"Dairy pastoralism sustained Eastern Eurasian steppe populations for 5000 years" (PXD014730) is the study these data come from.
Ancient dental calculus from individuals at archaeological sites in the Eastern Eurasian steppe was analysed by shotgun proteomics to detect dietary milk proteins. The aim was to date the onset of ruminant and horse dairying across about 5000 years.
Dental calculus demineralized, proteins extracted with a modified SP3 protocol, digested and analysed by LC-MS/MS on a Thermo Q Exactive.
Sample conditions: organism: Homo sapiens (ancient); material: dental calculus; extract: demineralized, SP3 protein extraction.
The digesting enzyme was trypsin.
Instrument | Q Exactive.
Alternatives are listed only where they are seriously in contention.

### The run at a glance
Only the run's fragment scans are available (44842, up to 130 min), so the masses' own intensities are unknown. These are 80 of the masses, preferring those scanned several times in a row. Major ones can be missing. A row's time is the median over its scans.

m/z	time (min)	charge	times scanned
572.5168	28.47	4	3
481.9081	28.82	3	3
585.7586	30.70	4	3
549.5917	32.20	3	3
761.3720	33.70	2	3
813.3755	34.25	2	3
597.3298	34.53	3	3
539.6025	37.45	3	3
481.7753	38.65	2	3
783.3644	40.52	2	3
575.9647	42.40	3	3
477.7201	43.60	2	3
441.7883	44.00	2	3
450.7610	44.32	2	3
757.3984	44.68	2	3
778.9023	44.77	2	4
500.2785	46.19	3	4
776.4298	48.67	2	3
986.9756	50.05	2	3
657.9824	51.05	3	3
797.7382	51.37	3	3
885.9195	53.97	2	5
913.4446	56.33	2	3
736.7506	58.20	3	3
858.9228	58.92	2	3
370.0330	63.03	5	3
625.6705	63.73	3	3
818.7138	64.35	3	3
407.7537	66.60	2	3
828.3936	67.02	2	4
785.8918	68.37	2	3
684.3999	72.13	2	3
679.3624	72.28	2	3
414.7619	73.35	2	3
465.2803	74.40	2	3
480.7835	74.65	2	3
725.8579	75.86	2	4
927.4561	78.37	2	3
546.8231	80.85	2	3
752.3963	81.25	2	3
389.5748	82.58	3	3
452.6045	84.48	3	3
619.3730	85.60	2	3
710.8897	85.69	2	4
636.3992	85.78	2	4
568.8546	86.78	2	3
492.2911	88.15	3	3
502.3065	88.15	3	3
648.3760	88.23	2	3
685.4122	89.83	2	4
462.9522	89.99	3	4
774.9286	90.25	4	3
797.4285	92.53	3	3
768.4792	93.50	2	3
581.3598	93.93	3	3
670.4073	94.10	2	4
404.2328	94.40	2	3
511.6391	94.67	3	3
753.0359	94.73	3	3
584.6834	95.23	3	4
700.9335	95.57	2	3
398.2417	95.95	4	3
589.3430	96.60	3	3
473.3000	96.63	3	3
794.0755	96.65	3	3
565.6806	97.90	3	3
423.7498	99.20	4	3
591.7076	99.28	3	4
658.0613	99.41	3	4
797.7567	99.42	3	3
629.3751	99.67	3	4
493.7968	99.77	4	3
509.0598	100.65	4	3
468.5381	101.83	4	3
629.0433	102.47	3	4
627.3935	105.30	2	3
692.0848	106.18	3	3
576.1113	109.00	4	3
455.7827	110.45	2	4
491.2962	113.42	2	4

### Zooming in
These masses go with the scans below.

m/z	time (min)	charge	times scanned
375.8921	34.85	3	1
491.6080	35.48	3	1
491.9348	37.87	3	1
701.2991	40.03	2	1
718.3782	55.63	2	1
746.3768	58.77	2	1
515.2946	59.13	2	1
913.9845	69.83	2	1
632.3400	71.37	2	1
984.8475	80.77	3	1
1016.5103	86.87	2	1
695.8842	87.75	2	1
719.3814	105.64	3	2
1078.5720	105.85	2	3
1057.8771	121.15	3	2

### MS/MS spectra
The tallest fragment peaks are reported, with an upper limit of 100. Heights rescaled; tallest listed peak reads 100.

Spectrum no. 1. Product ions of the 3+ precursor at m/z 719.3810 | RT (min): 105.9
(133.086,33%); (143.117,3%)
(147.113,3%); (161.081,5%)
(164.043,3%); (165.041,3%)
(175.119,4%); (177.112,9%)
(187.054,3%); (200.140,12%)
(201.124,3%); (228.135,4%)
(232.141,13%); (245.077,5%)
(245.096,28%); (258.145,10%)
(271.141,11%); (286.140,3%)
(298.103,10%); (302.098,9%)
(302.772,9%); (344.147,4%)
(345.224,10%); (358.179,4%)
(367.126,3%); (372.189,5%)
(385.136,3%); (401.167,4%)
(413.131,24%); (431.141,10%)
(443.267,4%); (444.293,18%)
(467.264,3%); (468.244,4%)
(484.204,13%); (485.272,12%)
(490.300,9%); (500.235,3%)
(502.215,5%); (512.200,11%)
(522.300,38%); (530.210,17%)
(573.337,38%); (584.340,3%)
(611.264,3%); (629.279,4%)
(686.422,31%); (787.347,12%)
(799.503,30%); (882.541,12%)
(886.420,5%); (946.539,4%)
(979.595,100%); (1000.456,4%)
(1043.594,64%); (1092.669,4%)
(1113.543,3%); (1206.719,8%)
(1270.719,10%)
Call: EDADVVTGVNLPM[+15.9949]LIEVLGR (0.99)
Ion assignments:
175.12 y1
200.14 int(NL-28)
201.12 int(VT)
228.14 int(NL)
232.14 y2
245.08 b2
245.10 int(PM[+15.9949])
258.15 int(VTG)
271.14 int(GVN)
286.14 int(ADV)
298.10 b3-18
302.10 int(DAD)
345.22 y3
358.18 int(LPM[+15.9949])
372.19 int(TGVN)
401.17 int(DADV)
413.13 b4-18
431.14 b4
444.29 y4
490.30 y9-64(2+)
502.22 a5
512.20 b5-18
522.30 y9(2+)
530.21 b5
573.34 y5
611.26 b6-18
629.28 b6
686.42 y6
787.35 b8
799.50 y7
882.54 y8-64
886.42 b9
946.54 y8
979.60 y9-64
1000.46 b10
1043.59 y9
1113.54 b11
1206.72 y11-64
1270.72 y11

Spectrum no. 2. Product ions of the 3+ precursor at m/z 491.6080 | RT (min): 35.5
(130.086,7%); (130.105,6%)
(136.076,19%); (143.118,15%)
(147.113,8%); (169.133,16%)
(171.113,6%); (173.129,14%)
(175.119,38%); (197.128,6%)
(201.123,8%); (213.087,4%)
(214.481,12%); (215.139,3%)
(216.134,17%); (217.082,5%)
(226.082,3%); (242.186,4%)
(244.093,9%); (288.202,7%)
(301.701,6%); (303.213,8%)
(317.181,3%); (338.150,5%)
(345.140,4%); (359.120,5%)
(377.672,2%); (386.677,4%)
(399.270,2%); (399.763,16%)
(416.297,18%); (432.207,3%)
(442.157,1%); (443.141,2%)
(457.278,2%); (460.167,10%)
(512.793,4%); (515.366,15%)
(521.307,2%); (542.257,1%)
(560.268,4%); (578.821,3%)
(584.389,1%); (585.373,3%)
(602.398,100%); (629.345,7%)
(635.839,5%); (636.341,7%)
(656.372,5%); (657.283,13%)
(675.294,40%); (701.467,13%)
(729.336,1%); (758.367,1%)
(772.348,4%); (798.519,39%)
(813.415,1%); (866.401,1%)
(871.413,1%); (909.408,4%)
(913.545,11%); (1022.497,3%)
Call: SKTDQDPVSVLKR (0.99)
Ion assignments:
169.13 int(PV-28)
175.12 y1
197.13 int(PV)
213.09 int(DP)
216.13 b2
217.08 int(TD)
242.19 int(LK)
244.09 int(DQ)
301.70 y5(2+)
303.21 y2
317.18 b3
338.15 b6(2+)
345.14 int(TDQ)
359.12 int(DQD)
377.67 b7-18(2+)
386.68 b7(2+)
399.27 y3-17
399.76 y7(2+)
416.30 y3
432.21 b4
457.28 y8(2+)
460.17 int(TDQD)
512.79 y9-17(2+)
515.37 y4
521.31 y9(2+)
542.26 b5-18
560.27 b5
578.82 y10(2+)
584.39 y5-18
585.37 y5-17
602.40 y5
629.35 y11(2+)
657.28 b6-18
675.29 b6
701.47 y6
772.35 b7
798.52 y7
871.41 b8
913.55 y8

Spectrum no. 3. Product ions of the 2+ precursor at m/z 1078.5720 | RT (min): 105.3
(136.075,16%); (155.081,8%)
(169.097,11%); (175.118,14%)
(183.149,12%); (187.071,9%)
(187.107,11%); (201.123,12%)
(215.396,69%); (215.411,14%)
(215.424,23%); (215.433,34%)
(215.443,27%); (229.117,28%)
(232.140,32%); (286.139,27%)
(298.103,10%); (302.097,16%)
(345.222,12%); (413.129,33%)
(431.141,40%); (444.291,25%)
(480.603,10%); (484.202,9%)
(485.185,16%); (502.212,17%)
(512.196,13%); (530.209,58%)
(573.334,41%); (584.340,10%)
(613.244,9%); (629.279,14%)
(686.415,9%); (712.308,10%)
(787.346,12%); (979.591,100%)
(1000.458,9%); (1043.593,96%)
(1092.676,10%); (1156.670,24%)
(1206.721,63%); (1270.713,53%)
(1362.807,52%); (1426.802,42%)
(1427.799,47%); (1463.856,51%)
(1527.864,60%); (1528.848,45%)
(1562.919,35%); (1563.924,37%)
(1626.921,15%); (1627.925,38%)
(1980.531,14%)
The same neutral mass as scan 1, in a different charge state. Recurring here: that scan's y1, y2, y3, y4, y5, y6, y9 and y11.
Call: EDADVVTGVNLPM[+15.9949]LIEVLGR (0.99)
Ion assignments:
175.12 y1
187.07 int(DA)
201.12 int(VT)
229.12 int(EV)
232.14 y2
286.14 int(ADV)
298.10 b3-18
302.10 int(DAD)
345.22 y3
413.13 b4-18
431.14 b4
444.29 y4
502.21 a5
512.20 b5-18
530.21 b5
573.33 y5
629.28 b6
686.42 y6
712.31 b7-18
787.35 b8
979.59 y9-64
1000.46 b10
1043.59 y9
1092.68 y10-64
1156.67 y10
1206.72 y11-64
1270.71 y11
1362.81 y13-64
1426.80 y13
1427.80 y13 iso1
1463.86 y14-64
1527.86 y14
1562.92 y15-64
1563.92 y15-64 iso1
1626.92 y15

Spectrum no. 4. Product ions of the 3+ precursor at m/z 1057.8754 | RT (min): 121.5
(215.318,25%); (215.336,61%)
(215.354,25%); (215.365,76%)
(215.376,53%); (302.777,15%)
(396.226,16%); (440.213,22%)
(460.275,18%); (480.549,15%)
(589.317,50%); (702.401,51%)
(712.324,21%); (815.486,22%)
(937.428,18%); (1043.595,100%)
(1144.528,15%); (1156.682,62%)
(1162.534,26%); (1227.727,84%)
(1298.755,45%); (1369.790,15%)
Call: GLSTGLGDEGGFAPNLDSNAAALDLIIEAIEK (0.90)
Ion assignments:
396.23 int(APNL)
440.21 int(PNLD)
460.28 y4
589.32 y5
702.40 y6
815.49 y7
1043.60 y9
1144.53 b13-18
1156.68 y10
1162.53 b13
1227.73 y11
1298.76 y12
1369.79 y13

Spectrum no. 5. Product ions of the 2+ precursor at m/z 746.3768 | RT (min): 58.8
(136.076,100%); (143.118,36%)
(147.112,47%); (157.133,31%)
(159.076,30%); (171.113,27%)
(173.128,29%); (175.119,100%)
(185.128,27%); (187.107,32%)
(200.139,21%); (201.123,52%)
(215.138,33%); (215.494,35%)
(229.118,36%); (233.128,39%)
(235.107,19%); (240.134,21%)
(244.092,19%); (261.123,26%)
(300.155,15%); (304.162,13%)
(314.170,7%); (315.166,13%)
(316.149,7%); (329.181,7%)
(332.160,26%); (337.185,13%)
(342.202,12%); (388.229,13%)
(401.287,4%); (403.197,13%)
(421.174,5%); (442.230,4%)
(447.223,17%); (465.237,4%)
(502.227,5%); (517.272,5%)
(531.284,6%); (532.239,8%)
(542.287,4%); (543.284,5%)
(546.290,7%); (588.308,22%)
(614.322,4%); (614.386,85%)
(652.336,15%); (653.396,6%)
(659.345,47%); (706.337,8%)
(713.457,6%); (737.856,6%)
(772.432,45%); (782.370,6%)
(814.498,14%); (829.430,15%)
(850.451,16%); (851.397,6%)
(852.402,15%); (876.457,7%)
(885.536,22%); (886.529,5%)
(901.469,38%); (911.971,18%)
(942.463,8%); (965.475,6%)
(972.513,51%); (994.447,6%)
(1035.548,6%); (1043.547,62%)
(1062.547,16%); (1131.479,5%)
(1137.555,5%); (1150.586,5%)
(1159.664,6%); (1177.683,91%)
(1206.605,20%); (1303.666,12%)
Call: STPYAAQ[+0.9840]LAAEAAAR (0.99)
Ion assignments:
136.08 immonium Y
175.12 y1
314.17 int(AQ[+0.9840]L)
332.16 int(PYA)
388.23 y4
403.20 int(PYAA)
442.23 y9-18(2+)
502.23 b5-18
517.27 y5
532.24 int(PYAAQ[+0.9840])
588.31 y6
652.34 y13(2+)
659.35 y7
737.86 precursor-17(2+)
772.43 y8
901.47 y9
972.51 y10
1043.55 y11
1206.61 y12
1303.67 y13

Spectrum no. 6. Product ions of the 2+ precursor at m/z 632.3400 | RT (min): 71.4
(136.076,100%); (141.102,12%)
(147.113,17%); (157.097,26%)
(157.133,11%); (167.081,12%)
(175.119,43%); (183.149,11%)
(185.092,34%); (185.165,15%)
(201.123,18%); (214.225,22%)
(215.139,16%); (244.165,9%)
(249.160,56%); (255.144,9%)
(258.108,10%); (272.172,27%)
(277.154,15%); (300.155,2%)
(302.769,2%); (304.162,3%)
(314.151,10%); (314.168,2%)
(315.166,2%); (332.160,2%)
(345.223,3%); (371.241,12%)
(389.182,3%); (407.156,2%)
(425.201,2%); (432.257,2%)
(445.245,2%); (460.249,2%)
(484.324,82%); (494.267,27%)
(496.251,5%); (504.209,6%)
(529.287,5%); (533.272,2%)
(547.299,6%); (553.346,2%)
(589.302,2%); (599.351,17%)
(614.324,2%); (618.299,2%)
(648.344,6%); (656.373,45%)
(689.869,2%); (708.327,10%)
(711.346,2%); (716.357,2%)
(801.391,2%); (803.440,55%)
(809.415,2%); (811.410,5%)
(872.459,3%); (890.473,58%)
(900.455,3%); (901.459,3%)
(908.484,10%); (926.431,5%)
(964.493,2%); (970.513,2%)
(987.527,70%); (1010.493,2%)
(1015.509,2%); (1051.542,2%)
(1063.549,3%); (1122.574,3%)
Call: IYPSFGN[+0.9840]LVPR (0.99)
Ion assignments:
136.08 immonium Y
157.10 int(PS-28)
167.08 int(PS-18)
175.12 y1
185.09 int(PS)
249.16 a2
255.14 y2-17
272.17 y2
277.15 b2
314.15 int(PSF-18)
332.16 int(PSF)
371.24 y3
389.18 int(PSFG)
407.16 int(SFGN[+0.9840])
484.32 y4
494.27 y9(2+)
504.21 int(PSFGN[+0.9840])
599.35 y5
656.37 y6
803.44 y7
872.46 y8-18
890.47 y8
987.53 y9

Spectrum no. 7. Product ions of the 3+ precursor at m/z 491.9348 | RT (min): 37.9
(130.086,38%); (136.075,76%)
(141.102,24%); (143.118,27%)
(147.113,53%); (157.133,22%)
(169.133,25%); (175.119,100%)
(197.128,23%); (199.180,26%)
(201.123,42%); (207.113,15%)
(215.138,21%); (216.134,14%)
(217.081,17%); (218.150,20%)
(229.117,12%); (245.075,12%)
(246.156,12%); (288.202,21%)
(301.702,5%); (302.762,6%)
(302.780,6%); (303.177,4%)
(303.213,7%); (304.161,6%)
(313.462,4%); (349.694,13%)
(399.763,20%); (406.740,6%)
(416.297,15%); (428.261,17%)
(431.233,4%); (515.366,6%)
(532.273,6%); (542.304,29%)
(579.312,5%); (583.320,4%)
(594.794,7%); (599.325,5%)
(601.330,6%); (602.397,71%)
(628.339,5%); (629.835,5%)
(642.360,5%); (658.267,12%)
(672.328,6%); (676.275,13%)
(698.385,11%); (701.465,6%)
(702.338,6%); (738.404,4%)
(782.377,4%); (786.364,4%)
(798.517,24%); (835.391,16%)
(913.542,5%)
Relative to scan 2, the neutral mass is about 0.98 Da heavier. Shared peaks include scan 2's y3, y4, y5, y5(2+), y6, y7, y7(2+) and y8. Moved by the same mass, divided by the ion's charge: that scan's b6 to 676.28, y10(2+) to 579.31, y11(2+) to 629.84.
Call: SKTDQ[+0.9840]DPVSVLKR (0.95)
Ion assignments:
175.12 y1
216.13 b2
301.70 y5(2+)
303.21 y2
399.76 y7(2+)
416.30 y3
515.37 y4
579.31 y10(2+)
602.40 y5
629.84 y11(2+)
658.27 b6-18
676.28 b6
701.47 y6
798.52 y7
913.54 y8

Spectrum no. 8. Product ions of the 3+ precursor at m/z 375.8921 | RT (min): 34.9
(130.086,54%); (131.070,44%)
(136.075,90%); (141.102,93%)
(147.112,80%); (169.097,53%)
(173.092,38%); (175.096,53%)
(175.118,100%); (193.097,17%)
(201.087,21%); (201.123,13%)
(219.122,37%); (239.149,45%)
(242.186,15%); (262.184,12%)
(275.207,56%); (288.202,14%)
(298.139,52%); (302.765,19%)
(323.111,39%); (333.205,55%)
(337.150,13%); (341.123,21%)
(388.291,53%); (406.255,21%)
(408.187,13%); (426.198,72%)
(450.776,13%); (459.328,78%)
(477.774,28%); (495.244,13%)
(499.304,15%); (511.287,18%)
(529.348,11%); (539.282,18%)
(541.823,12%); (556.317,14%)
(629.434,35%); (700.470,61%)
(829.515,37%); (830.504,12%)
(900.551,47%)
Call: GAPAEAGLALKK (0.99)
Ion assignments:
130.09 y1-17
147.11 y1
275.21 y2
298.14 int(PAE)
333.21 y10(3+)
388.29 y3
406.26 y8-18(2+)
408.19 b5-18
426.20 b5
450.78 y9(2+)
459.33 y4
499.30 y10(2+)
539.28 int(PAEAGL)
629.43 y6
700.47 y7
829.52 y8
900.55 y9

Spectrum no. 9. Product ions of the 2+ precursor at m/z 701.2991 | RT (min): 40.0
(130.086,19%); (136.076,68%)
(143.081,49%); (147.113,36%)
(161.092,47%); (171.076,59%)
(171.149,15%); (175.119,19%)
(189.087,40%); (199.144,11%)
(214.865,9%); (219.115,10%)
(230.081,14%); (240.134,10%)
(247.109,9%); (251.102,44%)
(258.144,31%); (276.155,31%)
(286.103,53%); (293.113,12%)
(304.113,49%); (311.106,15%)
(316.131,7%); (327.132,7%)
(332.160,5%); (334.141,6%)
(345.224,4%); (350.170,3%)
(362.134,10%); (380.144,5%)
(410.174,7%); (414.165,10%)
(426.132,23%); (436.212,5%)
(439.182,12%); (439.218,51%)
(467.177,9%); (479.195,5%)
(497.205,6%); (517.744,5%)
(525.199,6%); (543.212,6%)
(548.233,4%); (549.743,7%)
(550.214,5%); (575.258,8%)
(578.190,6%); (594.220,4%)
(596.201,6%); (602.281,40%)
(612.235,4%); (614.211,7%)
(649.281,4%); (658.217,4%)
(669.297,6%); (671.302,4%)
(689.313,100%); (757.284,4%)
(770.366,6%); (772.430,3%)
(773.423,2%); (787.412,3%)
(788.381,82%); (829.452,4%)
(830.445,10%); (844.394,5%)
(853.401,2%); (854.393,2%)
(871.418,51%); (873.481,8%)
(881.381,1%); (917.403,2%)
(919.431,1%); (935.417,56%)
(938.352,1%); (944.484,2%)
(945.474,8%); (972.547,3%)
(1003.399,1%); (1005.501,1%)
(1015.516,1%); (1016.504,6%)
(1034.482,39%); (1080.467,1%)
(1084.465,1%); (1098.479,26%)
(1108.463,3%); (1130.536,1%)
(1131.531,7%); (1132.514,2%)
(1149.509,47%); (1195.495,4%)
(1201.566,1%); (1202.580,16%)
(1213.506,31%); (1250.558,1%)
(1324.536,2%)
Call: STDYM[+15.9949]VSYYEK (0.99)
Ion assignments:
130.09 y1-17
136.08 immonium Y
147.11 y1
161.09 a2
171.08 b2-18
189.09 b2
219.12 int(M[+15.9949]V-28)
247.11 int(M[+15.9949]V)
251.10 int(SY)
258.14 y2-18
276.16 y2
286.10 b3-18
293.11 int(YE)
304.11 b3
311.11 int(YM[+15.9949])
316.13 int(M[+15.9949]VS-18)
327.13 int(YY)
332.16 int(VSY-18)
334.14 int(M[+15.9949]VS)
350.17 int(VSY)
362.13 int(TDY-18)
380.14 int(TDY)
410.17 int(YM[+15.9949]V)
414.17 int(SYY)
426.13 int(DYM[+15.9949])
439.18 a4
439.22 y3
467.18 b4
497.21 int(YM[+15.9949]VS)
517.74 y8-64(2+)
525.20 int(DYM[+15.9949]V)
549.74 y8(2+)
550.21 b5-64
596.20 b5-18
602.28 y4
614.21 b5
649.28 b6-64
669.30 precursor-64(2+)
671.30 y5-18
689.31 y5
770.37 y6-18
788.38 y6
871.42 y7-64
917.40 y7-18
935.42 y7
1034.48 y8-64
1080.47 y8-18
1098.48 y8
1149.51 y9-64
1195.50 y9-18
1213.51 y9
1250.56 y10-64

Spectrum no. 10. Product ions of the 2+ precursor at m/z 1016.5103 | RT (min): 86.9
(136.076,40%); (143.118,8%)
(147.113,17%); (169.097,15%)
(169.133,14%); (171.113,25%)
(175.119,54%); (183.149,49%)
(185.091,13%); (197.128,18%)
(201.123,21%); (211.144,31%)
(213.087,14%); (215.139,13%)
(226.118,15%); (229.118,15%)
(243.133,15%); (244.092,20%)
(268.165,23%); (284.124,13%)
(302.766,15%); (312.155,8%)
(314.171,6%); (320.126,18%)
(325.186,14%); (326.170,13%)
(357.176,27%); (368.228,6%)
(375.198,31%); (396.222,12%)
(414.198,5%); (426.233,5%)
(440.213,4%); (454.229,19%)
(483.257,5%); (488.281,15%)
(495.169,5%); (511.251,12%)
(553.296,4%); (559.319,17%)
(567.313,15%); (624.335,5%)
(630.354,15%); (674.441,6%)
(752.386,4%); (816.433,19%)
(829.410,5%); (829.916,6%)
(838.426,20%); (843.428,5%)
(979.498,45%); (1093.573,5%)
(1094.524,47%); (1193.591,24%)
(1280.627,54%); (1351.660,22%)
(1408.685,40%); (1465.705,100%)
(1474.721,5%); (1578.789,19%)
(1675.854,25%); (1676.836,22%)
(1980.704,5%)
Call: IGADPLGGASVDYWAAIAER (0.99)
Ion assignments:
136.08 immonium Y
143.12 a2
171.11 b2
175.12 y1
183.15 int(PL-28)
185.09 int(DP-28)
211.14 int(PL)
213.09 int(DP)
244.09 int(GAD)
268.17 int(PLG)
284.12 int(ADP)
314.17 int(IAE)
325.19 int(PLGG)
326.17 int(DPL)
357.18 b4
375.20 y3
396.22 int(PLGGA)
426.23 a5
454.23 b5
483.26 int(PLGGAS)
488.28 y4
559.32 y5
567.31 b6
624.34 b7
630.35 y6
752.39 b9
816.43 y7
829.92 y16-17(2+)
838.43 y16(2+)
979.50 y8
1094.52 y9
1193.59 y10
1280.63 y11
1351.66 y12
1408.69 y13
1465.71 y14
1578.79 y15
1675.85 y16

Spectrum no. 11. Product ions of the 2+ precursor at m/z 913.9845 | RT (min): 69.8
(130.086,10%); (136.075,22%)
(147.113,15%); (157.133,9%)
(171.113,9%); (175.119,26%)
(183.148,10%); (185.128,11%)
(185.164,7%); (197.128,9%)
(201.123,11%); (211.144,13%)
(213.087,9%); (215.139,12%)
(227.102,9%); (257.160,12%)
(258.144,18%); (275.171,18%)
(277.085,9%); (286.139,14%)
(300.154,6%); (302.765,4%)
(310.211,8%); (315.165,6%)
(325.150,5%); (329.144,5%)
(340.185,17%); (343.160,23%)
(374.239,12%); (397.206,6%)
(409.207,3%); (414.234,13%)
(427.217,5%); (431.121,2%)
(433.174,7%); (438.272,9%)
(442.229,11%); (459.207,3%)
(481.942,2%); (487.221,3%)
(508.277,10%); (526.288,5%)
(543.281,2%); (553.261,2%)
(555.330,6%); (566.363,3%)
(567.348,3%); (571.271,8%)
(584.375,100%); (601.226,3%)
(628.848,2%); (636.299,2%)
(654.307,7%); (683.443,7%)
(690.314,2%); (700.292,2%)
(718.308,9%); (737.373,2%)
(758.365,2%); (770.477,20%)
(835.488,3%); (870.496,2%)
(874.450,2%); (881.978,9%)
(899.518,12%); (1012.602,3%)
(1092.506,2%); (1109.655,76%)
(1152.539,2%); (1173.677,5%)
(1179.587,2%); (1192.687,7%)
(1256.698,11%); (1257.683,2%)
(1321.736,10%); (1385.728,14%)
Call: GDLGVEM[+15.9949]PLESVPLVQK (0.99)
Ion assignments:
130.09 y1-17
147.11 y1
171.11 int(LG)
183.15 int(PL-28)
197.13 int(VP)
211.14 int(PL)
257.16 y2-18
258.14 a3
275.17 y2
277.09 int(EM[+15.9949])
286.14 b3
310.21 int(VPL)
315.17 a4
325.15 b4-18
340.19 int(PLE)
343.16 b4
374.24 y3
414.23 a5
427.22 int(PLES)
433.17 int(GVEM[+15.9949])
438.27 int(PLVQ)
442.23 b5
487.22 int(EM[+15.9949]PL)
526.29 int(PLESV)
553.26 b6-18
555.33 y10(2+)
567.35 y5-17
571.27 b6
584.38 y5
628.85 y11(2+)
654.31 b7-64
683.44 y6
690.31 a7
700.29 b7-18
718.31 b7
770.48 y7
881.98 precursor-64(2+)
899.52 y8
1012.60 y9
1109.66 y10
1179.59 b12-64
1192.69 y11-64
1256.70 y11
1321.74 y12-64
1385.73 y12

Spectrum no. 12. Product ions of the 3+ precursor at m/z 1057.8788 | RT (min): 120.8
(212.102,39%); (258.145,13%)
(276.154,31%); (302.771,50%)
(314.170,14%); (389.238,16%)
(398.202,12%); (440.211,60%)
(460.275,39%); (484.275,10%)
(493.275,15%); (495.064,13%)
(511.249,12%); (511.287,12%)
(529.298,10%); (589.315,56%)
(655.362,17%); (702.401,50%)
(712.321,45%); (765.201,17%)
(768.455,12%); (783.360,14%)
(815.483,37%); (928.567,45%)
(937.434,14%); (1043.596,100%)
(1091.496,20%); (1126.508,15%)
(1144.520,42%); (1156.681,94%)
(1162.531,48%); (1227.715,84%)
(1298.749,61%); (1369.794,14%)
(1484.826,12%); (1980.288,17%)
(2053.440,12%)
Same precursor as scan 4. Shared peaks include that scan's y5, y6, y7, y9, y10, y11, y12 and y13.
Call: GLSTGLGDEGGFAPNLDSNAAALDLIIEAIEK (0.99)
Ion assignments:
212.10 int(PN)
258.15 b3
276.15 y2
314.17 int(IEA)
389.24 y3
398.20 b5-18
440.21 int(PNLD)
460.28 y4
511.29 b6-18
529.30 b6
589.32 y5
702.40 y6
815.48 y7
928.57 y8
1043.60 y9
1091.50 b12
1144.52 b13-18
1156.68 y10
1162.53 b13
1227.72 y11
1298.75 y12
1369.79 y13

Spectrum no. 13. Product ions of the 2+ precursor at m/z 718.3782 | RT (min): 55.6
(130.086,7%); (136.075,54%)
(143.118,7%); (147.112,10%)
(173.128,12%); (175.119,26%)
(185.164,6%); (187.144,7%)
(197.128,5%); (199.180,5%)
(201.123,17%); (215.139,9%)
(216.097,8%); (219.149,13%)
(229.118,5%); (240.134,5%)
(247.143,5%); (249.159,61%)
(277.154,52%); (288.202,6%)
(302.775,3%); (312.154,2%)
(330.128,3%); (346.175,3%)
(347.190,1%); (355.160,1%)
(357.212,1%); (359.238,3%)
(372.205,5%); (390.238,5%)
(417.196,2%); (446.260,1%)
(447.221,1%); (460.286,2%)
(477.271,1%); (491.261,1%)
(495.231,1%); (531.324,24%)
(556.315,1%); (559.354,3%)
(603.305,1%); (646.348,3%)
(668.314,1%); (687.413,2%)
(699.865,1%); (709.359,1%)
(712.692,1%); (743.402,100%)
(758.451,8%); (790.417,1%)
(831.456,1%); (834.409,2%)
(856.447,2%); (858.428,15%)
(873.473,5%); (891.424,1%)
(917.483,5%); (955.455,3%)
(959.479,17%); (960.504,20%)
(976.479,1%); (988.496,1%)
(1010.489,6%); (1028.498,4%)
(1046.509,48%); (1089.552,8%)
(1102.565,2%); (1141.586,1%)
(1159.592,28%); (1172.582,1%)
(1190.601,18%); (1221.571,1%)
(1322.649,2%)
Call: LYLSTDPDASVVR (0.99)
Ion assignments:
136.08 immonium Y
173.13 int(LS-28)
175.12 y1
201.12 int(LS)
249.16 a2
277.15 b2
357.21 int(ASVV)
372.21 y7(2+)
390.24 b3
417.20 int(LSTD)
460.29 y4
477.27 b4
531.32 y5
646.35 y6
743.40 y7
858.43 y8
959.48 y9
1028.50 y10-18
1046.51 y10
1141.59 y11-18
1159.59 y11
1322.65 y12

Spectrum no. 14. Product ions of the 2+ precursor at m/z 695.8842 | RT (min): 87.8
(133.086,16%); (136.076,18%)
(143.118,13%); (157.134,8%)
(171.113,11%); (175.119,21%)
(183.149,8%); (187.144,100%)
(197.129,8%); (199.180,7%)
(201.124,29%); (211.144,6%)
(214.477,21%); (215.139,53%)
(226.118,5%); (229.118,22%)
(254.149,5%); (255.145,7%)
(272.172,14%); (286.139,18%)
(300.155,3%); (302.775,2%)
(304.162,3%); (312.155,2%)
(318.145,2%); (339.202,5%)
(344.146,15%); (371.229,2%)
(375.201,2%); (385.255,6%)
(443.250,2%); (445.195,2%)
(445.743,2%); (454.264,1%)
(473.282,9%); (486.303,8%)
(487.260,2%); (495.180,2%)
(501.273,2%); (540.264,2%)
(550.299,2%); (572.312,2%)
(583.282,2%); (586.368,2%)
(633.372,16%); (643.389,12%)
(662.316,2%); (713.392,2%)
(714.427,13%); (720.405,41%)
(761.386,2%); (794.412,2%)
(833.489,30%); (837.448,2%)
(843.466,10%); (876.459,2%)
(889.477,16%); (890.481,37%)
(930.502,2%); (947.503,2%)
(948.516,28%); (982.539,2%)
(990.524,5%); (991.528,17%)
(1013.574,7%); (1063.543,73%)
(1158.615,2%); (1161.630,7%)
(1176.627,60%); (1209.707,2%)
Call: TLIDDLSFTLPR (0.99)
Ion assignments:
175.12 y1
183.15 int(LP-28)
187.14 a2
197.13 b2-18
201.12 int(LS)
211.14 int(LP)
215.14 b2
229.12 int(ID)
255.15 y2-17
272.17 y2
344.15 int(IDD)
385.26 y3
443.25 b4
486.30 y4
540.26 b5-18
633.37 y5
720.41 y6
833.49 y7
930.50 y8-18
948.52 y8
1063.54 y9
1158.62 y10-18
1176.63 y10

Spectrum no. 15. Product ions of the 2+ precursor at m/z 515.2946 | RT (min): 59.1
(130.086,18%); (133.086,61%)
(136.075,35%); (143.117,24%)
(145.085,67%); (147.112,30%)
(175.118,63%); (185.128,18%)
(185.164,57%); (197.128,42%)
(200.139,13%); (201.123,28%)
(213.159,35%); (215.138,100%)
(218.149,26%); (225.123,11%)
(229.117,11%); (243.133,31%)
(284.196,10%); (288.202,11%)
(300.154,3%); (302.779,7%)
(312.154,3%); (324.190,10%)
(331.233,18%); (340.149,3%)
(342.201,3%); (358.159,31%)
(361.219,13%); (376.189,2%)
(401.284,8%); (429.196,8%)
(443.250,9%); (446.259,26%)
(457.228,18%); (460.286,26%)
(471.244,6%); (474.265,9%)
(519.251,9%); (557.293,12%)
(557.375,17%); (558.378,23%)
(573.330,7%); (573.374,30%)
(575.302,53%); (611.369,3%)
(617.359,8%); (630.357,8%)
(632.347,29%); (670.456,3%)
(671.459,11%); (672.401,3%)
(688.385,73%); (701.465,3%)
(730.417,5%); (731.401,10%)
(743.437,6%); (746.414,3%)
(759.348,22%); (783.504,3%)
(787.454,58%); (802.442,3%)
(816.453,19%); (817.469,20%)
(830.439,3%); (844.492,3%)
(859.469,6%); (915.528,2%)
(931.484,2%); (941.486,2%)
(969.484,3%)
Call: EIVLQ[+0.9840]DIAK (0.99)
Ion assignments:
130.09 y1-17
147.11 y1
200.14 y2-18
201.12 y2-17
215.14 a2
218.15 y2
225.12 b2-18
243.13 b2
300.15 int(DIA)
324.19 b3-18
331.23 y3
342.20 b3
358.16 int(LQ[+0.9840]D)
429.20 int(Q[+0.9840]DIA)
446.26 y4
457.23 int(VLQ[+0.9840]D)
471.24 int(LQ[+0.9840]DI)
557.29 y5-18
575.30 y5
688.39 y6
787.45 y7

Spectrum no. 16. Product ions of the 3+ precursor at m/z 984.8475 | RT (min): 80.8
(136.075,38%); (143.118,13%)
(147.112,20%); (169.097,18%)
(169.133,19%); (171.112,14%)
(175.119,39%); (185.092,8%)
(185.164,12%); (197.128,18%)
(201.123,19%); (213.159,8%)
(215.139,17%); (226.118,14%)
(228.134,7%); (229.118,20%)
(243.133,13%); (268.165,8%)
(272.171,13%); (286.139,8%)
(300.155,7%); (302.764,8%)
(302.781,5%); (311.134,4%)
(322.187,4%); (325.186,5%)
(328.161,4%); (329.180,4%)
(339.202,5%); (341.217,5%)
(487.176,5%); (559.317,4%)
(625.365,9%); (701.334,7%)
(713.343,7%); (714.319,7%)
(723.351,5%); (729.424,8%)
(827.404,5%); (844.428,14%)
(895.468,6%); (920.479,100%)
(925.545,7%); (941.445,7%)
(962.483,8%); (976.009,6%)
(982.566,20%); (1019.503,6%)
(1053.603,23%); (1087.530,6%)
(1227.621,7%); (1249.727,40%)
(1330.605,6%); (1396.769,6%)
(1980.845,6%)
Call: QQAQQFIDQGADIIM[+15.9949]PVAGPVGLGAAAAAK (0.90)
Ion assignments:
147.11 y1
201.12 y2-17
226.12 int(AGP)
228.13 int(VAG)
268.17 int(PVA)
300.16 int(ADI)
311.13 b3-17
325.19 int(PVAG)
328.16 b3
559.32 y7
625.37 y15(2+)
714.32 b6-17
729.42 y9
827.40 b7-17
844.43 b7
925.55 y11
941.45 b8-18
982.57 y12
1053.60 y13
1249.73 y15
1330.61 b12
1396.77 y16

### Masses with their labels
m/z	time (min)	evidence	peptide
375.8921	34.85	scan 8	GAPAEAGLALKK
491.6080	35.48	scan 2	SKTDQDPVSVLKR
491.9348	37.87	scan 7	SKTDQ[+0.9840]DPVSVLKR
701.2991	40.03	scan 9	STDYM[+15.9949]VSYYEK
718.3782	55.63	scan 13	LYLSTDPDASVVR
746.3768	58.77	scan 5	STPYAAQ[+0.9840]LAAEAAAR
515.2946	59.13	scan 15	EIVLQ[+0.9840]DIAK
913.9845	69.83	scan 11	GDLGVEM[+15.9949]PLESVPLVQK
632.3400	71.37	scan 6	IYPSFGN[+0.9840]LVPR
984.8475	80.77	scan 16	QQAQQFIDQGADIIM[+15.9949]PVAGPVGLGAAAAAK
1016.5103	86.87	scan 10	IGADPLGGASVDYWAAIAER
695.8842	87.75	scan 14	TLIDDLSFTLPR
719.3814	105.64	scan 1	EDADVVTGVNLPM[+15.9949]LIEVLGR
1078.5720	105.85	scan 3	EDADVVTGVNLPM[+15.9949]LIEVLGR
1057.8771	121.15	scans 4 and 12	GLSTGLGDEGGFAPNLDSNAAALDLIIEAIEK